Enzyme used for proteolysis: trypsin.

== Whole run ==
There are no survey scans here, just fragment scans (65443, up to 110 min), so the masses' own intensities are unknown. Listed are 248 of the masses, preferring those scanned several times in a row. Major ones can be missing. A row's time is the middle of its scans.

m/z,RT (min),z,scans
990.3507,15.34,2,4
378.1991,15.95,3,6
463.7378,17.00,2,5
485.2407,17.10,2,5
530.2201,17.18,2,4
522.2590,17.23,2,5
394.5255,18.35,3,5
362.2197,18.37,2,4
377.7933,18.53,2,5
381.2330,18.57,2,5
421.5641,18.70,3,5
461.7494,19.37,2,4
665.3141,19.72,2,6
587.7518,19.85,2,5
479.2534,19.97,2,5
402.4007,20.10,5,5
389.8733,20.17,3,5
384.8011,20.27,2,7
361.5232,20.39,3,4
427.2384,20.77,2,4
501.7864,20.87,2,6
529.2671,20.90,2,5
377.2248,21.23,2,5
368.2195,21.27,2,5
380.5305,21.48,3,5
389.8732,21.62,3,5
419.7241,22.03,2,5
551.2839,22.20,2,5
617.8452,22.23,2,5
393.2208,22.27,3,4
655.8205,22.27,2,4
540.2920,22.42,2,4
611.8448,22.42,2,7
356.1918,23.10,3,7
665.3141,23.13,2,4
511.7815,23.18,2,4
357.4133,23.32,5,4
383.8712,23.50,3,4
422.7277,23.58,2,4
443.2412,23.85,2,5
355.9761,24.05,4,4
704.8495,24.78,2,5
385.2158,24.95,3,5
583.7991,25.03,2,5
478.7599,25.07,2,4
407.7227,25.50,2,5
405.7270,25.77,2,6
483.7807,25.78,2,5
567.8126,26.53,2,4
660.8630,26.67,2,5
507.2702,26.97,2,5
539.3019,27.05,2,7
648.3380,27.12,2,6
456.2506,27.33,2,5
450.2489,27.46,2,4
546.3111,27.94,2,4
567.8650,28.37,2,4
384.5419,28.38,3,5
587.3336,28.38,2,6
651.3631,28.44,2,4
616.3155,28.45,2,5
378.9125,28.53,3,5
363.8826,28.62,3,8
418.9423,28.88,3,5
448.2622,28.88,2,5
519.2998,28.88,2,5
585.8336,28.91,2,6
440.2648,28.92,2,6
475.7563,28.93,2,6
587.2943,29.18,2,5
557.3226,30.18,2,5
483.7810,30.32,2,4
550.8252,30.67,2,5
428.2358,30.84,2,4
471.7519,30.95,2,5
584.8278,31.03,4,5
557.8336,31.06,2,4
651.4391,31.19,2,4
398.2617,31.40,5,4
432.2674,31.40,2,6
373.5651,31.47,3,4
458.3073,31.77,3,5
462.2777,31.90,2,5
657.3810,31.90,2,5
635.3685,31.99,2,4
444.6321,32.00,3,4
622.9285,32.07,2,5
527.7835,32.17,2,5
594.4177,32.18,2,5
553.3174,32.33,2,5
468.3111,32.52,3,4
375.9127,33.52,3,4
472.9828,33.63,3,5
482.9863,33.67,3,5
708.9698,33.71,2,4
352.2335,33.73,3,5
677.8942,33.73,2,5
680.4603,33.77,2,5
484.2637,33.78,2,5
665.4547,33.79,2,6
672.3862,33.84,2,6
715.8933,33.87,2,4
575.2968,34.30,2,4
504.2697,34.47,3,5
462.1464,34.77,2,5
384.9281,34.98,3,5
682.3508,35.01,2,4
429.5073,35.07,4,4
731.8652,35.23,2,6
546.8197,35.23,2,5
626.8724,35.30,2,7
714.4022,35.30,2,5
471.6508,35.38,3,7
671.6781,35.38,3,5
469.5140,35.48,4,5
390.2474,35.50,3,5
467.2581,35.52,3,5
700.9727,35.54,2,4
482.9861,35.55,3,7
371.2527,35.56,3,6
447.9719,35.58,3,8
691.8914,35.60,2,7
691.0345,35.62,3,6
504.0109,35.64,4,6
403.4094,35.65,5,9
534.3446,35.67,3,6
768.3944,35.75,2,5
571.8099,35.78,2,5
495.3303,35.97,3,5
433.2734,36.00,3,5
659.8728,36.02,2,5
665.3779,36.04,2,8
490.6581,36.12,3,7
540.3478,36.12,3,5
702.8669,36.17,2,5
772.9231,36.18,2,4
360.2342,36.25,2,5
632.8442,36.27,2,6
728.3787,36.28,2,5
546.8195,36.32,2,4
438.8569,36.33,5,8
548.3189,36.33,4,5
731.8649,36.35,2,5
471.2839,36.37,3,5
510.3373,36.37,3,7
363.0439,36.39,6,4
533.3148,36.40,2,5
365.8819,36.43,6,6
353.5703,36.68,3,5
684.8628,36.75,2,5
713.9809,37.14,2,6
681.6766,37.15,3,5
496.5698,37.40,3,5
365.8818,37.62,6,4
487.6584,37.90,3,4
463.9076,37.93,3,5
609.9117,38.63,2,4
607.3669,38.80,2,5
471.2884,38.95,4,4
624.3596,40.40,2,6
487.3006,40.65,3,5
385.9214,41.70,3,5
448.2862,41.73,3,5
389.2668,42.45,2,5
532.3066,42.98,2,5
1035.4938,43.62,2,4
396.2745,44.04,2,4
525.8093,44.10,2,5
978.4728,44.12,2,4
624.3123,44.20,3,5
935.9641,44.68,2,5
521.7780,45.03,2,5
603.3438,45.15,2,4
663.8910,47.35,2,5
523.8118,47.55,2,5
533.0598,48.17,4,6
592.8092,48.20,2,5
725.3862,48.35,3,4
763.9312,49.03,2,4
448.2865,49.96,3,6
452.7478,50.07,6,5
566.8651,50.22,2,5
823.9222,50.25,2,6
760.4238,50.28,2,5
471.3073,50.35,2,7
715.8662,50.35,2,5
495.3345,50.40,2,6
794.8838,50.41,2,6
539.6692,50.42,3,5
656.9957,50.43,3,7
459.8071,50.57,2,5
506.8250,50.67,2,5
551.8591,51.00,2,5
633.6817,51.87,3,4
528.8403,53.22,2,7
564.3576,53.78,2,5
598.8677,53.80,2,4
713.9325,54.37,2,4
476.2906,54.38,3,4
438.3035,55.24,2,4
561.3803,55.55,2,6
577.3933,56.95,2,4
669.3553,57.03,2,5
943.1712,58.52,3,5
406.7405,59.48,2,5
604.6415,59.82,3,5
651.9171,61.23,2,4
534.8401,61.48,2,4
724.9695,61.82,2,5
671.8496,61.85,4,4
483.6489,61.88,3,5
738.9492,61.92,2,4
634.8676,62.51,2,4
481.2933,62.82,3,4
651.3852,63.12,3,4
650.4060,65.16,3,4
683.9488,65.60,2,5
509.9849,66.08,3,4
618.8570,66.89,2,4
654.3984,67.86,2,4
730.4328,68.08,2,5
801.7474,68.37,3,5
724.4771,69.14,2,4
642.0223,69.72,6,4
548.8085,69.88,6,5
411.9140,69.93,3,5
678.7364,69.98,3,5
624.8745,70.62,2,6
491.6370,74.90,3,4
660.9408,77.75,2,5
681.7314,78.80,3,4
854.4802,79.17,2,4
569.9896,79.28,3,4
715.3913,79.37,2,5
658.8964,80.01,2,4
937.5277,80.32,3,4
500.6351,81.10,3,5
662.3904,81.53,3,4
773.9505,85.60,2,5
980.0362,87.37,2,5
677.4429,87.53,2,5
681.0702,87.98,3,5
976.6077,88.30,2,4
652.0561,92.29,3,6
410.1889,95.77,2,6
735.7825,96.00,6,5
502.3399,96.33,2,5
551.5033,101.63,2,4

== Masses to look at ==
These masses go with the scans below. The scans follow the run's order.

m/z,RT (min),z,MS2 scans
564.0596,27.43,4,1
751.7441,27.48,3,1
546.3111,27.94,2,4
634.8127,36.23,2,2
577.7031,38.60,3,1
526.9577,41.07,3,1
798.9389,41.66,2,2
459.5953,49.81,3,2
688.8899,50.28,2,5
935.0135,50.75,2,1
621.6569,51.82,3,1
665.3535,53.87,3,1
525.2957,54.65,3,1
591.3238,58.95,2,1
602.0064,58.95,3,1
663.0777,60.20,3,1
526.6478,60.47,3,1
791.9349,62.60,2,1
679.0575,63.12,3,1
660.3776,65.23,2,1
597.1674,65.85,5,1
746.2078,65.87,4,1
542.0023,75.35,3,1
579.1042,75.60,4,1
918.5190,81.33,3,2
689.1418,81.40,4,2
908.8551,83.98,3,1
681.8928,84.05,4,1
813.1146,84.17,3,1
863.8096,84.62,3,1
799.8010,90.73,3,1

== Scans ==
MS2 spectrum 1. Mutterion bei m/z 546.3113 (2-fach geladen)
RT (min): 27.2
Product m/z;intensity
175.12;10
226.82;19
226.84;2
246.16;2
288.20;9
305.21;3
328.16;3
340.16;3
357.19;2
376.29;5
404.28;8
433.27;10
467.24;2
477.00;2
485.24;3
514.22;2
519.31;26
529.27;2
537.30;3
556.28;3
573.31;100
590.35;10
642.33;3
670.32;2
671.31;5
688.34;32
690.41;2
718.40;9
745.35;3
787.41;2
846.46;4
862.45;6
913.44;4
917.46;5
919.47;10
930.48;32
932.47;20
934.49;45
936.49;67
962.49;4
Ranking: {"[TMTpro]-VN[Deamidated]AQQAR": 0.99}
Fragment assignments: {"175.12": "y1", "246.16": "y2", "305.21": "tag ion", "328.16": "AQQ internal", "357.19": "y3-NH3", "376.29": "a1", "404.28": "b1", "485.24": "y4-NH3", "519.31": "b2", "537.30": "parent-H2O 2+", "556.28": "y5-NH3", "573.31": "y5", "590.35": "b3", "671.31": "y6-NH3", "688.34": "y6", "690.41": "a4", "718.40": "b4", "846.46": "b5"}

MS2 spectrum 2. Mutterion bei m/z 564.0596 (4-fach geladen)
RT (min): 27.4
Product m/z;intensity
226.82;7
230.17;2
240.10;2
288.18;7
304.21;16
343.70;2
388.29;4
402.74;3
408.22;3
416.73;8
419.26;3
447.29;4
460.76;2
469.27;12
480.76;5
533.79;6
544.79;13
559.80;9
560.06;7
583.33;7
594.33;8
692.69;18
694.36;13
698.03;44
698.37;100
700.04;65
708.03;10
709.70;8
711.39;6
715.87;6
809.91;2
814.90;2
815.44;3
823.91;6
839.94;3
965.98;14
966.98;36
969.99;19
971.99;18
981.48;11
Ranking: {"[TMTpro]-NRQEQQVENSEK[TMTpro]R": 0.99}
Fragment assignments: {"288.18": "b2 2+", "304.21": "y2 2+", "343.70": "b3-NH3 2+", "408.22": "b4-NH3 2+", "416.73": "b4 2+", "419.26": "b1", "460.76": "y5-NH3 2+", "469.27": "y5 2+", "480.76": "b5 2+", "533.79": "y6 2+", "544.79": "b6 2+", "559.80": "parent-NH3 4+", "560.06": "parent-NH3 4+ isotope", "583.33": "y7 2+", "594.33": "b7 2+", "711.39": "y9 2+", "715.87": "b9 2+", "814.90": "b11-H2O 2+", "815.44": "b4-NH3", "823.91": "b11 2+", "839.94": "y11 2+"}

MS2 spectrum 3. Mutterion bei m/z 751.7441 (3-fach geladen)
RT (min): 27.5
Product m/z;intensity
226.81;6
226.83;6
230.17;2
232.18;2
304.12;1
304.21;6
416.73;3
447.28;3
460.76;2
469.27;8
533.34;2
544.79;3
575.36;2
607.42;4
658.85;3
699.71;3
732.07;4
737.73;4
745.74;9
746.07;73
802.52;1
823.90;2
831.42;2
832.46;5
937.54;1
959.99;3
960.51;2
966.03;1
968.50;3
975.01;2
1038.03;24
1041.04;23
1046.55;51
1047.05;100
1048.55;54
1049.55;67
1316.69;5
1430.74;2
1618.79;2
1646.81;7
Same neutral mass as scan 2, at another charge and at about the same time. Recurring here: scan 2's b4 2+, b6 2+, b11 2+, y2 2+ and y5 2+.
Ranking: {"[TMTpro]-NRQEQQVENSEK[TMTpro]R": 0.99}
Fragment assignments: {"304.21": "y2 2+", "416.73": "b4 2+", "460.76": "y5-NH3 2+", "469.27": "y5 2+", "544.79": "b6 2+", "575.36": "b2", "607.42": "y2", "658.85": "b8 2+", "745.74": "parent-H2O 3+", "746.07": "parent-NH3 3+", "823.90": "b11 2+", "831.42": "y11-NH3 2+", "832.46": "b4", "937.54": "y5", "1049.55": "y6-NH3", "1316.69": "b8", "1430.74": "b9", "1646.81": "b11"}

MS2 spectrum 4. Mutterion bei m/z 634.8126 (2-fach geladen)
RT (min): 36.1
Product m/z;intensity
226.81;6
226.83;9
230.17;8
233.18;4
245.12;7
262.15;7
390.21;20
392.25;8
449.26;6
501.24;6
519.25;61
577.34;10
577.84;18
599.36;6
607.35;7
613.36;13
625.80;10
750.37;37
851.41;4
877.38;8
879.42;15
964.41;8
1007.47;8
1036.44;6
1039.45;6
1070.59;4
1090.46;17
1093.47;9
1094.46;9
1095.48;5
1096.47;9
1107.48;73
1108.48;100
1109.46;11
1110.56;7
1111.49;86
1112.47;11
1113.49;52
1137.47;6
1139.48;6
Ranking: {"[TMTpro]-SGWDEQSR": 0.99}
Fragment assignments: {"245.12": "y2-NH3", "262.15": "y2", "390.21": "y3", "392.25": "b1", "449.26": "b2", "501.24": "y4-H2O", "519.25": "y4", "607.35": "a3", "625.80": "parent-H2O 2+", "750.37": "b4", "877.38": "y7", "879.42": "b5", "1007.47": "b6"}

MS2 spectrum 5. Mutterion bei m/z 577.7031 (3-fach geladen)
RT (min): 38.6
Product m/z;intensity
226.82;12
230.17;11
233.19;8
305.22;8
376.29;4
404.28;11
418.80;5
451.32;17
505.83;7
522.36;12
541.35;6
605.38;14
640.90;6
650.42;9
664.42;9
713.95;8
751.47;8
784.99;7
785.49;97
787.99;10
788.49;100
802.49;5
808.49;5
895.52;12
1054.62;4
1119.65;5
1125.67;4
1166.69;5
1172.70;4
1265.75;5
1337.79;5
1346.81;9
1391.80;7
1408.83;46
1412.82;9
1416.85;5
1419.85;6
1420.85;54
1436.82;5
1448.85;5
Ranking: {"[TMTpro]-VK[TMTpro]SSAQAK[TMTpro]": 0.99}
Fragment assignments: {"305.22": "tag ion", "376.29": "a1", "404.28": "b1", "418.80": "b2 2+", "451.32": "y1", "505.83": "b4 2+", "522.36": "y2", "541.35": "b5 2+", "605.38": "b6 2+", "640.90": "b7 2+", "650.42": "y3", "664.42": "y7 2+", "808.49": "y5", "895.52": "y6"}

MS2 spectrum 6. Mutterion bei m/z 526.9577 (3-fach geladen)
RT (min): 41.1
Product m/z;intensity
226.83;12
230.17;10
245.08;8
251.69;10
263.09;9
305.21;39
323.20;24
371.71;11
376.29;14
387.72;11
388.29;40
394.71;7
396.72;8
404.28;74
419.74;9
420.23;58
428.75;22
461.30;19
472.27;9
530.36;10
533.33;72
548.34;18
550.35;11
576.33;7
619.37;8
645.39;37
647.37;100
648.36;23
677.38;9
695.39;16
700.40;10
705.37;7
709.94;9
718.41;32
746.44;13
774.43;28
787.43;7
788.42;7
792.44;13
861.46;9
Ranking: {"[TMTpro]-VENAS[Dehydrated]PK[TMTpro]DE": 0.85}
Fragment assignments: {"245.08": "y2-H2O", "263.09": "y2", "305.21": "tag ion", "376.29": "a1", "387.72": "y4-H2O 2+", "396.72": "y4 2+", "404.28": "b1", "530.36": "PK[TMTpro] internal", "533.33": "b2", "548.34": "K[TMTpro]D internal", "619.37": "a3", "645.39": "PK[TMTpro]D internal", "647.37": "b3", "677.38": "y3-H2O", "695.39": "y3", "700.40": "b4-H2O", "718.41": "b4", "774.43": "y4-H2O", "787.43": "b5", "792.44": "y4", "861.46": "y5"}

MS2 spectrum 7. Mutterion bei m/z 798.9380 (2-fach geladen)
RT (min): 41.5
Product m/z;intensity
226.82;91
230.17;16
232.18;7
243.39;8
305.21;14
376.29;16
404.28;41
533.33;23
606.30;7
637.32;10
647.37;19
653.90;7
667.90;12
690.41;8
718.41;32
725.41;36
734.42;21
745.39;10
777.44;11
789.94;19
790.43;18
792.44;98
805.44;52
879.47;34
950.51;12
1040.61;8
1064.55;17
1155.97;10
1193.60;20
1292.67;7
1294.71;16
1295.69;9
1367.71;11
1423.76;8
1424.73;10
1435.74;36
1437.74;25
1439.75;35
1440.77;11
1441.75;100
Compared with scan 6, the neutral mass is about 18.01 Da heavier. Shared peaks include scan 6's b1, b2, b3, b4 and y4. Moved by the same mass: that scan's b5 to 805.44, y5 to 879.47.
Ranking: {"[TMTpro]-VENASPK[TMTpro]DE": 0.99}
Fragment assignments: {"305.21": "tag ion", "376.29": "a1", "404.28": "b1", "533.33": "b2", "647.37": "b3", "667.90": "b7 2+", "690.41": "a4", "718.41": "b4", "725.41": "b8 2+", "777.44": "a5", "789.94": "parent-H2O 2+", "790.43": "parent-NH3 2+", "792.44": "y4", "805.44": "b5", "879.47": "y5", "950.51": "y6", "1064.55": "y7", "1193.60": "y8"}

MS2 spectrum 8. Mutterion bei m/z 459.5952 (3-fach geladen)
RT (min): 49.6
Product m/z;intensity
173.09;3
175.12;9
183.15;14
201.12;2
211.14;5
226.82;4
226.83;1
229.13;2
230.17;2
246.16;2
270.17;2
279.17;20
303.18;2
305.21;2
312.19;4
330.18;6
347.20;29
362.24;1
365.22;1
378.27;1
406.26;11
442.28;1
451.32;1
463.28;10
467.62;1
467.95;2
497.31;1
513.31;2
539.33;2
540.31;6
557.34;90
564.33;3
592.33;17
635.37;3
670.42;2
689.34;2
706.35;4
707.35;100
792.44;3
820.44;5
Ranking: {"[TMTpro]-TGEDIPITAR": 0.99}
Fragment assignments: {"173.09": "TA internal", "175.12": "y1", "183.15": "IP-CO internal", "211.14": "IP internal", "229.13": "y2-NH3", "246.16": "y2", "270.17": "y5-H2O 2+", "279.17": "y5 2+", "305.21": "tag ion", "312.19": "PIT internal", "330.18": "y3-NH3", "347.20": "y3", "378.27": "a1", "406.26": "b1", "442.28": "y4-H2O", "463.28": "b2", "539.33": "y5-H2O", "540.31": "y5-NH3", "557.34": "y5", "564.33": "a3", "592.33": "b3", "670.42": "y6", "689.34": "b4-H2O", "707.35": "b4", "792.44": "a5", "820.44": "b5"}

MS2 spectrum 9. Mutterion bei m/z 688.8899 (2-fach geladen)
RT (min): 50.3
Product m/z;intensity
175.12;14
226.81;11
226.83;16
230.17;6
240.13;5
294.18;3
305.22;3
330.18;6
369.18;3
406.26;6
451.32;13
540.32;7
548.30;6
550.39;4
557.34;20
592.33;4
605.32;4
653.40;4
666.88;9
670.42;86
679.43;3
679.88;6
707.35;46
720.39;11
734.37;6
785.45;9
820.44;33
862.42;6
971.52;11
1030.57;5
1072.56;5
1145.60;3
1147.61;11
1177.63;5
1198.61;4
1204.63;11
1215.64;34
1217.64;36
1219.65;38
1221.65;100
The same neutral mass as scan 8, in a different charge state. Shared peaks include scan 8's b1, b3, b4, b5, y1, y5 and y6.
Ranking: {"[TMTpro]-TGEDIPITAR": 0.99}
Fragment assignments: {"175.12": "y1", "305.22": "tag ion", "330.18": "y3-NH3", "406.26": "b1", "540.32": "y5-NH3", "557.34": "y5", "592.33": "b3", "653.40": "y6-NH3", "670.42": "y6", "679.88": "parent-H2O 2+", "707.35": "b4", "785.45": "y7", "820.44": "b5", "971.52": "y9", "1030.57": "b7"}

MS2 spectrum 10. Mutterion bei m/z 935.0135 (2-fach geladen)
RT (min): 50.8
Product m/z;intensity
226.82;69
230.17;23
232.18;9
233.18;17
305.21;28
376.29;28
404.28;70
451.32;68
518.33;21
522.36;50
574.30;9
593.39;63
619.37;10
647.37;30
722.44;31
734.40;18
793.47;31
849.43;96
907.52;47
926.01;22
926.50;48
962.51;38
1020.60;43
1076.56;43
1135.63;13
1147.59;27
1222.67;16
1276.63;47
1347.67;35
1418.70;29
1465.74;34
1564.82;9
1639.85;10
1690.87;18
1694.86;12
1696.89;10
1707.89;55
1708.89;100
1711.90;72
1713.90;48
Ranking: {"[TMTpro]-VNESDINAEAAK[TMTpro]": 0.99}
Fragment assignments: {"305.21": "tag ion", "376.29": "a1", "404.28": "b1", "451.32": "y1", "518.33": "b2", "522.36": "y2", "593.39": "y3", "619.37": "a3", "647.37": "b3", "722.44": "y4", "734.40": "b4", "793.47": "y5", "849.43": "b5", "907.52": "y6", "926.01": "parent-H2O 2+", "926.50": "parent-NH3 2+", "962.51": "b6", "1020.60": "y7", "1076.56": "b7", "1135.63": "y8", "1147.59": "b8", "1222.67": "y9", "1276.63": "b9", "1347.67": "b10", "1418.70": "b11", "1465.74": "y11"}

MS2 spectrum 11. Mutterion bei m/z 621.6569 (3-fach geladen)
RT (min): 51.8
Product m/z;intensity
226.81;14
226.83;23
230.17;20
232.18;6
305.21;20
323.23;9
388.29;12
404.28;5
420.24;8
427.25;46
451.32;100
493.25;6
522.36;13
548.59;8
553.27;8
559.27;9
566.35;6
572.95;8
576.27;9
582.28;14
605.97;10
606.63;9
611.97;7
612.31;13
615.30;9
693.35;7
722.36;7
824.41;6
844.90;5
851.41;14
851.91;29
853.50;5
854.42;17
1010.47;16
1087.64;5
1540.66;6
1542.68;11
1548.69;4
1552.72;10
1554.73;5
Ranking: {"[TMTpro]-DQFEADMRDK[TMTpro]": 0.85}
Fragment assignments: {"305.21": "tag ion", "420.24": "b1", "427.25": "y4 2+", "451.32": "y1", "566.35": "y2", "722.36": "y9 2+", "824.41": "b4", "1010.47": "b6"}

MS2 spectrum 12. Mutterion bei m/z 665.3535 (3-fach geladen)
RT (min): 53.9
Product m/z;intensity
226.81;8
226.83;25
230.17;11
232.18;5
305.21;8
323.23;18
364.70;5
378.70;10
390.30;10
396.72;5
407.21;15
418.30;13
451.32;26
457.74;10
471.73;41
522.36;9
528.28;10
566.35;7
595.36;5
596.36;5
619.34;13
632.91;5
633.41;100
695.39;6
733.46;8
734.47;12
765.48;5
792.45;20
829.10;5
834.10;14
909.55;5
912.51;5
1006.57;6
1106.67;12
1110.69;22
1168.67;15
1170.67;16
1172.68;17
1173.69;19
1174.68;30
Ranking: {"[TMTpro]-ENAHGELFPEDK[TMTpro]": 0.99}
Fragment assignments: {"305.21": "tag ion", "378.70": "b4 2+", "396.72": "y4 2+", "407.21": "b5 2+", "451.32": "y1", "471.73": "b6 2+", "528.28": "b7 2+", "566.35": "y2", "619.34": "b3", "695.39": "y3", "792.45": "y4"}

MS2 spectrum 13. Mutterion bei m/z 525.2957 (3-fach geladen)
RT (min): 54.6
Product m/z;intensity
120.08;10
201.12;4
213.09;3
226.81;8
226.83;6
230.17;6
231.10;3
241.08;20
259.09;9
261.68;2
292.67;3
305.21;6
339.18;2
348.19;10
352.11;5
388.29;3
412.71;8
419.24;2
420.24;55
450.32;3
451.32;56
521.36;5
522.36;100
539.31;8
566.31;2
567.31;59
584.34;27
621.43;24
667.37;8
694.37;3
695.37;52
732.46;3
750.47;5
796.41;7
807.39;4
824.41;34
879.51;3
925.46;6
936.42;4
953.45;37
Ranking: {"[TMTpro]-DFQEEVAK[TMTpro]": 0.99}
Fragment assignments: {"120.08": "imm F", "231.10": "EE-CO internal", "241.08": "EE-H2O internal", "259.09": "EE internal", "261.68": "y2 2+", "305.21": "tag ion", "420.24": "b1", "451.32": "y1", "522.36": "y2", "539.31": "a2", "567.31": "b2", "621.43": "y3", "667.37": "a3", "695.37": "b3", "732.46": "y4-H2O", "750.47": "y4", "796.41": "a4", "807.39": "b4-NH3", "824.41": "b4", "879.51": "y5", "925.46": "a5", "936.42": "b5-NH3", "953.45": "b5"}

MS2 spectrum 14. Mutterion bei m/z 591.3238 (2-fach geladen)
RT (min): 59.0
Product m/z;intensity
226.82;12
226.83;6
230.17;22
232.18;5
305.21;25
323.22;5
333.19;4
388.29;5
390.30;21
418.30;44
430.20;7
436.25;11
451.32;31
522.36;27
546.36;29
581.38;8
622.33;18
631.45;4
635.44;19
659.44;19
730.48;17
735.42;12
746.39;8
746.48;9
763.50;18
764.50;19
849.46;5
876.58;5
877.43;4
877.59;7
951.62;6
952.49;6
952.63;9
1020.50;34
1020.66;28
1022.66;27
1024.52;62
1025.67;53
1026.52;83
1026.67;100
Ranking: {"[TMTpro]-MWINSAR": 0.90}
Fragment assignments: {"305.21": "tag ion", "333.19": "y3", "430.20": "y4-NH3", "436.25": "b1", "622.33": "b2", "735.42": "b3", "746.39": "y6", "849.46": "b4"}

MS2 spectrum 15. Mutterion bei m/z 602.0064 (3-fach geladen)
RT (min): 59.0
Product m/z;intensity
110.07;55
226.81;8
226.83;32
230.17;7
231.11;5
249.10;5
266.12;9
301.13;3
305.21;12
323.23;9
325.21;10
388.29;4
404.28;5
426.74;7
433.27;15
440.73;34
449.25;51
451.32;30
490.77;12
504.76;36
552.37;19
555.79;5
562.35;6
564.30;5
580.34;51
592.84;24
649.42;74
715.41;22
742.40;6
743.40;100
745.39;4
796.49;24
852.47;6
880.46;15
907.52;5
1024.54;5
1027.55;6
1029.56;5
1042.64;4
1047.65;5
Ranking: {"[TMTpro]-GAFYHQFPTK[TMTpro]": 0.99}
Fragment assignments: {"110.07": "imm H", "266.12": "HQ internal", "301.13": "YH internal", "305.21": "tag ion", "325.21": "y3 2+", "433.27": "b2", "440.73": "b5 2+", "451.32": "y1", "504.76": "b6 2+", "552.37": "y2", "580.34": "b3", "649.42": "y3", "715.41": "a4", "743.40": "b4", "796.49": "y4", "852.47": "a5", "880.46": "b5", "907.52": "y5-NH3"}

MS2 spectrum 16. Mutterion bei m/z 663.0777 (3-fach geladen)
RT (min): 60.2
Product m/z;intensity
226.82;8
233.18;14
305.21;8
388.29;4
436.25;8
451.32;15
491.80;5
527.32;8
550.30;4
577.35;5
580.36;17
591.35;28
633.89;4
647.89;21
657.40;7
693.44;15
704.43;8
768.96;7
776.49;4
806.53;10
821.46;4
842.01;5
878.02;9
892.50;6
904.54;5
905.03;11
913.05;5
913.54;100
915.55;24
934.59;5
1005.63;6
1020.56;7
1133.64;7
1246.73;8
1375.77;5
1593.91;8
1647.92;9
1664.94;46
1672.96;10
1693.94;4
Ranking: {"[TMTpro]-MNK[TMTpro]AQLIEK[TMTpro]": 0.99}
Fragment assignments: {"305.21": "tag ion", "436.25": "b1", "451.32": "y1", "491.80": "b3 2+", "527.32": "b4 2+", "550.30": "b2", "580.36": "y2", "591.35": "b5 2+", "647.89": "b6 2+", "657.40": "parent-NH3 3+", "693.44": "y3", "704.43": "b7 2+", "768.96": "b8 2+", "776.49": "y8 2+", "806.53": "y4", "934.59": "y5", "1005.63": "y6"}

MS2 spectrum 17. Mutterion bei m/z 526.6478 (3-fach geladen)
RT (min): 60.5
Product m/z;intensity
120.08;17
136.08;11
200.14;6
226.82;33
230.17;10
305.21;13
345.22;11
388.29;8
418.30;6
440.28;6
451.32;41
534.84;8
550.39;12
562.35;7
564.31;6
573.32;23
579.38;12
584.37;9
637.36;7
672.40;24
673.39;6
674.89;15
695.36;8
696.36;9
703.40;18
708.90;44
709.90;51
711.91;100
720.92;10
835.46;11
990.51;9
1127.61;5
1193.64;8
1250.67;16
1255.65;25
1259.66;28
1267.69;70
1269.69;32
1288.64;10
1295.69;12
Ranking: {"[TMTpro]-IRDYFQK[TMTpro]": 0.95}
Fragment assignments: {"120.08": "imm F", "136.08": "imm Y", "305.21": "tag ion", "345.22": "b3 2+", "418.30": "b1", "451.32": "y1", "562.35": "y2-NH3", "564.31": "b6 2+", "579.38": "y2", "672.40": "b3-NH3", "835.46": "b4-NH3", "1127.61": "b6"}

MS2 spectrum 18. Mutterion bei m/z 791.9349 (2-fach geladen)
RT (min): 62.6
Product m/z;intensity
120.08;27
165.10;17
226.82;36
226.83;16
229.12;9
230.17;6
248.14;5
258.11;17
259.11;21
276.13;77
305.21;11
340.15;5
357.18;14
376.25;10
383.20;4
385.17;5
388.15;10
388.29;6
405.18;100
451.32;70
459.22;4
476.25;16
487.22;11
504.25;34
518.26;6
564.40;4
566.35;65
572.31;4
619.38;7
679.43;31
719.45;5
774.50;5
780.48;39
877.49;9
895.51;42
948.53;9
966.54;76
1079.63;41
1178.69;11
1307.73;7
Ranking: {"FQEVIADTIDK[TMTpro]": 0.99}
Fragment assignments: {"120.08": "imm F", "229.12": "EV internal", "248.14": "a2", "258.11": "QE internal", "259.11": "b2-NH3", "276.13": "b2", "305.21": "tag ion", "357.18": "QEV internal", "388.15": "b3-NH3", "405.18": "b3", "451.32": "y1", "476.25": "a4", "487.22": "b4-NH3", "504.25": "b4", "566.35": "y2", "679.43": "y3", "780.48": "y4", "877.49": "y5-H2O", "895.51": "y5", "948.53": "y6-H2O", "966.54": "y6", "1079.63": "y7", "1178.69": "y8", "1307.73": "y9"}

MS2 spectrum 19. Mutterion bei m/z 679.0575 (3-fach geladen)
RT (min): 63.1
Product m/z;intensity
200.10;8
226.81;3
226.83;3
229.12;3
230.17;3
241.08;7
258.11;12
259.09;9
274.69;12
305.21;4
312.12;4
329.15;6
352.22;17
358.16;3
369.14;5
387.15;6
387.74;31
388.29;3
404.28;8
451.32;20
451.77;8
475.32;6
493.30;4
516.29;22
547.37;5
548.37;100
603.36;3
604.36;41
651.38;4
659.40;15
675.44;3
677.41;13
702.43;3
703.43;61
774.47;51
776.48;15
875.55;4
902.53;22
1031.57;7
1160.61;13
Ranking: {"[TMTpro]-VAEVAQEEVVEPK[TMTpro]": 0.99}
Fragment assignments: {"200.10": "AQ internal", "229.12": "EV internal", "241.08": "EE-H2O internal", "258.11": "QE internal", "259.09": "EE internal", "274.69": "y2 2+", "305.21": "tag ion", "329.15": "AQE internal", "358.16": "EEV internal", "369.14": "QEE-H2O internal", "387.15": "QEE internal", "404.28": "b1", "451.32": "y1", "475.32": "b2", "548.37": "y2", "604.36": "b3", "659.40": "y3-H2O", "675.44": "a4", "677.41": "y3", "703.43": "b4", "774.47": "b5", "776.48": "y4", "875.55": "y5", "902.53": "b6", "1031.57": "b7", "1160.61": "b8"}

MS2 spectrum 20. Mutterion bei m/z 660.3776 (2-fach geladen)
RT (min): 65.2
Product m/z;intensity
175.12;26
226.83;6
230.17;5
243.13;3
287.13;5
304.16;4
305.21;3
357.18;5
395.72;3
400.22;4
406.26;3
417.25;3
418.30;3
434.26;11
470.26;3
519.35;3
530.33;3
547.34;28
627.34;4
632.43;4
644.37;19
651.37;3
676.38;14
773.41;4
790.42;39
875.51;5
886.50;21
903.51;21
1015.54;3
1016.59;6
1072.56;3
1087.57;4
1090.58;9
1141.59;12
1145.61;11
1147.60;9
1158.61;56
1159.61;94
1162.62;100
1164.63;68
Ranking: {"[TMTpro]-ELENLIER": 0.60, "[TMTpro]-ELENIIER": 0.35}
Fragment assignments (first sequence): {"175.12": "y1", "287.13": "y2-NH3", "304.16": "y2", "305.21": "tag ion", "357.18": "LEN internal", "400.22": "y3-NH3", "406.26": "a1", "417.25": "y3", "434.26": "b1", "470.26": "LENL internal", "519.35": "a2", "530.33": "y4", "547.34": "b2", "627.34": "y5-NH3", "644.37": "y5", "651.37": "parent-H2O 2+", "676.38": "b3", "773.41": "y6", "790.42": "b4", "875.51": "a5", "886.50": "y7", "903.51": "b5", "1016.59": "b6"}

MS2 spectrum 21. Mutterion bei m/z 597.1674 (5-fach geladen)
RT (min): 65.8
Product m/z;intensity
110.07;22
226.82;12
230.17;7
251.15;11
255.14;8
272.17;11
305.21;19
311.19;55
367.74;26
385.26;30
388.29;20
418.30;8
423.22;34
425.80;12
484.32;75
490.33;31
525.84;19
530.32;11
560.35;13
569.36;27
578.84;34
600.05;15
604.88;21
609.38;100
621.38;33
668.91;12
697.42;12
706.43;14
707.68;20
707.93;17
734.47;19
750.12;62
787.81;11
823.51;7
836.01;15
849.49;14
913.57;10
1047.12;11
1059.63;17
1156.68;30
Ranking: {"[TMTpro]-IK[TMTpro]EASAQGK[TMTpro]PPLDIHVLPR": 0.99}
Fragment assignments: {"110.07": "imm H", "251.15": "IH internal", "255.14": "y2-NH3", "272.17": "y2", "305.21": "tag ion", "311.19": "y5 2+", "367.74": "y6 2+", "385.26": "y3", "418.30": "b1", "423.22": "PPLD internal", "425.80": "b2 2+", "484.32": "y4", "490.33": "b3 2+", "525.84": "b4 2+", "530.32": "y9 2+", "560.35": "b5-H2O 2+", "569.36": "b5 2+", "578.84": "y10 2+", "604.88": "b6 2+", "609.38": "b9 3+", "621.38": "y5", "668.91": "b7 2+", "697.42": "b8 2+", "734.47": "y6", "750.12": "b13 3+", "787.81": "b14 3+", "823.51": "y12 2+", "849.49": "y7", "913.57": "b9 2+", "1059.63": "y9", "1156.68": "y10"}

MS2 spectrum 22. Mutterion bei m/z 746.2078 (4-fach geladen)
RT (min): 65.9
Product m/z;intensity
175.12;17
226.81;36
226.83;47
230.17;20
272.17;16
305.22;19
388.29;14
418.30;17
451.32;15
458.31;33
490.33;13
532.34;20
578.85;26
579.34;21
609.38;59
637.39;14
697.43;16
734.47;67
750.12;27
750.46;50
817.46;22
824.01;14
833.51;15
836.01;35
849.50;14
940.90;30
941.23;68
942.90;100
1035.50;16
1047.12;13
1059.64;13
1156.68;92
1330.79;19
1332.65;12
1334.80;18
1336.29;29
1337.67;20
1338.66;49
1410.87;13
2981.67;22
The same neutral mass as scan 21, in a different charge state and at about the same time. Shared peaks include scan 21's b9 3+, b13 3+, y2, y6, y7, y9, y10 and y10 2+.
Ranking: {"[TMTpro]-IK[TMTpro]EASAQGK[TMTpro]PPLDIHVLPR": 0.99}
Fragment assignments: {"175.12": "y1", "272.17": "y2", "305.22": "tag ion", "418.30": "b1", "490.33": "b3 2+", "578.85": "y10 2+", "609.38": "b9 3+", "697.43": "b8 2+", "734.47": "y6", "750.12": "b13 3+", "750.46": "b13 3+ isotope", "833.51": "b15 3+", "849.50": "y7", "1059.64": "y9", "1156.68": "y10"}

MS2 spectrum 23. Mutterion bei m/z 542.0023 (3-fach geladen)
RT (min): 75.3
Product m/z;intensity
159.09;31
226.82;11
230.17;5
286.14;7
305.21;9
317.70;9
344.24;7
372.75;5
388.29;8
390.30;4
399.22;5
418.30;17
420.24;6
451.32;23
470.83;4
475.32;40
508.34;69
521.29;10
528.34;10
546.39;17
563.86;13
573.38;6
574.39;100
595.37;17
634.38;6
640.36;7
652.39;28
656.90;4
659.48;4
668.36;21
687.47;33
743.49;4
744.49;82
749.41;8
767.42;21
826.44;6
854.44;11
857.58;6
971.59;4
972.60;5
Ranking: {"[TMTpro]-IGVLGLN[Deamidated]GSGK[TMTpro]": 0.99}
Fragment assignments: {"286.14": "GLN[Deamidated] internal", "305.21": "tag ion", "317.70": "y4-H2O 2+", "390.30": "a1", "399.22": "LGLN[Deamidated] internal", "418.30": "b1", "451.32": "y1", "475.32": "b2", "508.34": "y2", "546.39": "a3", "574.39": "b3", "595.37": "y3", "634.38": "y4-H2O", "652.39": "y4", "659.48": "a4", "687.47": "b4", "744.49": "b5", "749.41": "y5-H2O", "767.42": "y5", "857.58": "b6", "972.60": "b7"}

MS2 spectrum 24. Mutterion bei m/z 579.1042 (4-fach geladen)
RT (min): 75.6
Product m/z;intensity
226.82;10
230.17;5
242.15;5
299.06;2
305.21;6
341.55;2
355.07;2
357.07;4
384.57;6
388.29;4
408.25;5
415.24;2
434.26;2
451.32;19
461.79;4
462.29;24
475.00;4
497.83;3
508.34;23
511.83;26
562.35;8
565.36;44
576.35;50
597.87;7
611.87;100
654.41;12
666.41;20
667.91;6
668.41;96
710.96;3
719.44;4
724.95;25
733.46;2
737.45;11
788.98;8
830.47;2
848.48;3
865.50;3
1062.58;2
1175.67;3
Ranking: {"[TMTpro]-EGK[TMTpro]VEALLQATGGK[TMTpro]": 0.99}
Fragment assignments: {"242.15": "LQ internal", "305.21": "tag ion", "434.26": "b1", "451.32": "y1", "462.29": "b3 2+", "508.34": "y2", "511.83": "b4 2+", "565.36": "y3", "576.35": "b5 2+", "611.87": "b6 2+", "666.41": "y4", "668.41": "b7 2+", "719.44": "y5-H2O", "724.95": "b8 2+", "737.45": "y5", "788.98": "b9 2+", "848.48": "y6-NH3", "865.50": "y6"}

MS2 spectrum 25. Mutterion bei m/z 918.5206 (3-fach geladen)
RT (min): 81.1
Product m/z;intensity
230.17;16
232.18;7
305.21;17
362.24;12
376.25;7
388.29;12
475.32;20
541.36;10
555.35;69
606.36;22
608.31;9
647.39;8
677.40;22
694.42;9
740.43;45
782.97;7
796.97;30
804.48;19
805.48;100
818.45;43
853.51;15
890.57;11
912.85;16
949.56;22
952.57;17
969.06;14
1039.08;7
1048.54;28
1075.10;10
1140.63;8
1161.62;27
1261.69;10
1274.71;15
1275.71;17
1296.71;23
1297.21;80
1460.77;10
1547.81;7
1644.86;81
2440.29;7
Ranking: {"[TMTpro]-GLMAK[TMTpro]PSGEIIETPITANFR": 0.99}
Fragment assignments: {"305.21": "tag ion", "362.24": "b1", "475.32": "b2", "555.35": "b5 2+", "606.36": "b3", "608.31": "y5", "647.39": "b7 2+", "677.40": "b4", "740.43": "b9 2+", "796.97": "b10 2+", "818.45": "y7", "853.51": "b11 2+", "1039.08": "y16 2+", "1048.54": "y9", "1161.62": "y10", "1274.71": "y11", "1275.71": "y11 isotope", "1460.77": "y13", "1547.81": "y14", "1644.86": "y15"}

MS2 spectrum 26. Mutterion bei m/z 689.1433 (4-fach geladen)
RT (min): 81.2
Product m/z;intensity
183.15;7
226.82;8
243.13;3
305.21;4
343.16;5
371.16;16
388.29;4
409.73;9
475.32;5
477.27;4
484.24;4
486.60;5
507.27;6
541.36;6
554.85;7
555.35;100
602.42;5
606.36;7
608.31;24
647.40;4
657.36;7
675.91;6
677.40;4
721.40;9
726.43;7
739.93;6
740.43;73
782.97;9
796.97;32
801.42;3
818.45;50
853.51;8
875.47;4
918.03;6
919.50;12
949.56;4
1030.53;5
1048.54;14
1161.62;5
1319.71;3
The same neutral mass as scan 25, at another charge and at about the same time. Shared peaks include that scan's b7 2+, b9 2+, b10 2+, b11 2+, y5, y7, y9 and y10.
Ranking: {"[TMTpro]-GLMAK[TMTpro]PSGEIIETPITANFR": 0.99}
Fragment assignments: {"243.13": "EI internal", "305.21": "tag ion", "371.16": "PSGE internal", "409.73": "y7 2+", "475.32": "b2", "484.24": "PSGEI internal", "507.27": "y4", "555.35": "b5 2+", "606.36": "b3", "608.31": "y5", "647.40": "b7 2+", "675.91": "b8 2+", "677.40": "b4", "721.40": "y6", "740.43": "b9 2+", "796.97": "b10 2+", "801.42": "y7-NH3", "818.45": "y7", "853.51": "b11 2+", "918.03": "b12 2+", "919.50": "y8", "1030.53": "y9-H2O", "1048.54": "y9", "1161.62": "y10"}

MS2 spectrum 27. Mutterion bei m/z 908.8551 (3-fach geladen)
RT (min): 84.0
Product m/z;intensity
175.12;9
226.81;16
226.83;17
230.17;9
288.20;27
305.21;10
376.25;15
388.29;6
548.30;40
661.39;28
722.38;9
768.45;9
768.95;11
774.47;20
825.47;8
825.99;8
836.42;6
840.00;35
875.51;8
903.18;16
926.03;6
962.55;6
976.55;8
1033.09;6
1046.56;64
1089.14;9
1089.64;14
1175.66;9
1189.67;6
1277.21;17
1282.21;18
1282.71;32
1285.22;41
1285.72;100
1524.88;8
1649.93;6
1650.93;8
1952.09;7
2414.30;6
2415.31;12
Ranking: {"[TMTpro]-AGDIITSLNGK[TMTpro]PLNSFAELR": 0.99}
Fragment assignments: {"175.12": "y1", "288.20": "y2", "305.21": "tag ion", "376.25": "b1", "548.30": "b3", "661.39": "b4", "722.38": "y6", "768.45": "y11 2+", "768.95": "y11 2+ isotope", "774.47": "b5", "825.47": "y12 2+", "836.42": "y7", "840.00": "b11 2+", "875.51": "b6", "903.18": "parent-NH3 3+", "962.55": "b7", "1046.56": "y9", "1089.14": "y17 2+", "1089.64": "y17 2+ isotope", "1189.67": "b9", "1649.93": "y12", "1650.93": "y12 isotope"}

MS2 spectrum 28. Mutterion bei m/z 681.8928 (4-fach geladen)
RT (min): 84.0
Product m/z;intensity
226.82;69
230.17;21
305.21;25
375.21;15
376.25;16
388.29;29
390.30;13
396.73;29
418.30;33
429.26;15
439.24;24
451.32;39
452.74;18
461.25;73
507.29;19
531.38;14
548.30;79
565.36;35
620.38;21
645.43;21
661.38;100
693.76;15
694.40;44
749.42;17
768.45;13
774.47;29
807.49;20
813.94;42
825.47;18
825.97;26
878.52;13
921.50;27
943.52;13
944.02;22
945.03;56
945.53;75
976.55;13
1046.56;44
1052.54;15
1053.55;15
The same neutral mass as scan 27, in a different charge state and at about the same time. Recurring here: scan 27's b1, b3, b4, b5, y9, y11 2+ and y12 2+.
Ranking: {"[TMTpro]-AGDIITSLNGK[TMTpro]PLNSFAELR": 0.90}
Fragment assignments: {"305.21": "tag ion", "376.25": "b1", "548.30": "b3", "661.38": "b4", "768.45": "y11 2+", "774.47": "b5", "825.47": "y12 2+", "825.97": "y12 2+ isotope", "1046.56": "y9"}
Apparently also in the isolation window: [TMTpro]-LLNM[Oxidation]EMLAIENK[TMTpro], 3+, precursor 681.72. Ions: y1 451.32, b2 531.38, y2 565.36, b3 645.43, y3 694.40, y4 807.49, y5 878.52, b5 921.50, b6 1052.54

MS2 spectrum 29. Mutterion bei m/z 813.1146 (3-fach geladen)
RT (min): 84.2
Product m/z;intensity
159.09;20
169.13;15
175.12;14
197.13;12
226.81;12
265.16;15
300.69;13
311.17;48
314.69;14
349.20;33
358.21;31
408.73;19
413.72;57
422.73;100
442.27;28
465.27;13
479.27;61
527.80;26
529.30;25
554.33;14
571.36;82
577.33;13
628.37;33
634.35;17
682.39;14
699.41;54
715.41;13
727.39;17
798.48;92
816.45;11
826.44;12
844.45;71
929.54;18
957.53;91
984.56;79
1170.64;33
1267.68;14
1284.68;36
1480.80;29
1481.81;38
Ranking: {"[TMTpro]-HSVSELPVNWWVQPSVIR": 0.99}
Fragment assignments: {"159.09": "imm W", "169.13": "PV-CO internal", "175.12": "y1", "197.13": "PV internal", "265.16": "b2 2+", "311.17": "PVN internal", "314.69": "b3 2+", "349.20": "b4-H2O 2+", "358.21": "b4 2+", "413.72": "b5-H2O 2+", "422.73": "b5 2+", "442.27": "b1", "479.27": "b6 2+", "527.80": "b7 2+", "529.30": "b2", "554.33": "y5-NH3", "571.36": "y5", "577.33": "b8 2+", "628.37": "b3", "634.35": "b9 2+", "682.39": "y6-NH3", "699.41": "y6", "715.41": "b4", "727.39": "b10 2+", "798.48": "y7", "816.45": "a5", "826.44": "b5-H2O", "844.45": "b5", "929.54": "a6", "957.53": "b6", "984.56": "y8", "1170.64": "y9", "1267.68": "b9", "1284.68": "y10", "1480.80": "y12", "1481.81": "y12 isotope"}

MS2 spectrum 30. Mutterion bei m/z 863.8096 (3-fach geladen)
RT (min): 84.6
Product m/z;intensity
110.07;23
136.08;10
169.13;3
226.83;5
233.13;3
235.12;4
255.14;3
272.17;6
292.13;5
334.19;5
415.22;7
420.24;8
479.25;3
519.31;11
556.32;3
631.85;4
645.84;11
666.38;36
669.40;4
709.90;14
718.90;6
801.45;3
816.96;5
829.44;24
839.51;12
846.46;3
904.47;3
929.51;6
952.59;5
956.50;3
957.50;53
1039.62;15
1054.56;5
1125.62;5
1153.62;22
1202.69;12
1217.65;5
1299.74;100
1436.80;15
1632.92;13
Ranking: {"[TMTpro]-DVFYQPVHPYSIGLLNAVPR": 0.99}
Fragment assignments: {"110.07": "imm H", "136.08": "imm Y", "235.12": "HP internal", "255.14": "y2-NH3", "272.17": "y2", "292.13": "YQ internal", "334.19": "PVH internal", "420.24": "b1", "519.31": "b2", "556.32": "y5", "645.84": "b8 2+", "666.38": "b3", "669.40": "y6", "709.90": "y13-H2O 2+", "718.90": "y13 2+", "801.45": "a4", "816.96": "y15 2+", "829.44": "b4", "839.51": "y8", "904.47": "b13 2+", "929.51": "a5", "952.59": "y9", "957.50": "b5", "1039.62": "y10", "1054.56": "b6", "1125.62": "a7", "1153.62": "b7", "1202.69": "y11", "1299.74": "y12", "1436.80": "y13", "1632.92": "y15"}

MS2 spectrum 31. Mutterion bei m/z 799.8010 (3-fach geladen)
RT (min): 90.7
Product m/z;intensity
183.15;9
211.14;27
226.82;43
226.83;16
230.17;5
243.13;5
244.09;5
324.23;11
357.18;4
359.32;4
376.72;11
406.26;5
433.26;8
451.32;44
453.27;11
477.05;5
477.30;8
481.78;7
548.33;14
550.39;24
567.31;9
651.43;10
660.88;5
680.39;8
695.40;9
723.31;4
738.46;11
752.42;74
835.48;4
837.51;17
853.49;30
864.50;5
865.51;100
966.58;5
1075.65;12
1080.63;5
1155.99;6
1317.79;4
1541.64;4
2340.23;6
Ranking: {"[TMTpro]-TAAFGIPLIENIDSTVK[TMTpro]": 0.99}
Fragment assignments: {"183.15": "IP-CO internal", "211.14": "IP internal", "243.13": "IE internal", "244.09": "EN internal", "324.23": "IPL internal", "357.18": "IEN internal", "406.26": "b1", "451.32": "y1", "453.27": "PLIE internal", "477.30": "b2", "548.33": "b3", "550.39": "y2", "567.31": "PLIEN internal", "651.43": "y3", "680.39": "PLIENI internal", "695.40": "b4", "738.46": "y4", "752.42": "b5", "835.48": "y5-H2O", "837.51": "a6", "853.49": "y5", "865.51": "b6", "966.58": "y6", "1075.65": "b8", "1080.63": "y7"}

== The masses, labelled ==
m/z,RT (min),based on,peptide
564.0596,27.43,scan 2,[TMTpro]-NRQEQQVENSEK[TMTpro]R
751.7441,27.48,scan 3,[TMTpro]-NRQEQQVENSEK[TMTpro]R
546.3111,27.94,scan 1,[TMTpro]-VN[Deamidated]AQQAR
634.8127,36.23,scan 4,[TMTpro]-SGWDEQSR
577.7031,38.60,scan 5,[TMTpro]-VK[TMTpro]SSAQAK[TMTpro]
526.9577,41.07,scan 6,[TMTpro]-VENAS[Dehydrated]PK[TMTpro]DE
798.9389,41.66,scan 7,[TMTpro]-VENASPK[TMTpro]DE
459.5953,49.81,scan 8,[TMTpro]-TGEDIPITAR
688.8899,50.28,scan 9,[TMTpro]-TGEDIPITAR
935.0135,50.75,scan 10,[TMTpro]-VNESDINAEAAK[TMTpro]
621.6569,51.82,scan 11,[TMTpro]-DQFEADMRDK[TMTpro]
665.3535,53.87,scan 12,[TMTpro]-ENAHGELFPEDK[TMTpro]
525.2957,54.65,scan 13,[TMTpro]-DFQEEVAK[TMTpro]
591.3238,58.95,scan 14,[TMTpro]-MWINSAR
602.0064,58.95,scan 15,[TMTpro]-GAFYHQFPTK[TMTpro]
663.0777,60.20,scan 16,[TMTpro]-MNK[TMTpro]AQLIEK[TMTpro]
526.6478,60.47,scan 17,[TMTpro]-IRDYFQK[TMTpro]
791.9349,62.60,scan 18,FQEVIADTIDK[TMTpro]
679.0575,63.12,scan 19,[TMTpro]-VAEVAQEEVVEPK[TMTpro]
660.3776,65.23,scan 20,[TMTpro]-ELENLIER (I or L uncertain)
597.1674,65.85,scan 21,[TMTpro]-IK[TMTpro]EASAQGK[TMTpro]PPLDIHVLPR
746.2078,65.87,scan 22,[TMTpro]-IK[TMTpro]EASAQGK[TMTpro]PPLDIHVLPR
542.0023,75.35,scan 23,[TMTpro]-IGVLGLN[Deamidated]GSGK[TMTpro]
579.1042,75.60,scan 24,[TMTpro]-EGK[TMTpro]VEALLQATGGK[TMTpro]
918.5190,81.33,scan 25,[TMTpro]-GLMAK[TMTpro]PSGEIIETPITANFR
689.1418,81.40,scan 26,[TMTpro]-GLMAK[TMTpro]PSGEIIETPITANFR
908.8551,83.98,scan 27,[TMTpro]-AGDIITSLNGK[TMTpro]PLNSFAELR
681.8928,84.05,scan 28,[TMTpro]-AGDIITSLNGK[TMTpro]PLNSFAELR
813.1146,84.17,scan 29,[TMTpro]-HSVSELPVNWWVQPSVIR
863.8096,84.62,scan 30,[TMTpro]-DVFYQPVHPYSIGLLNAVPR
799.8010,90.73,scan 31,[TMTpro]-TAAFGIPLIENIDSTVK[TMTpro]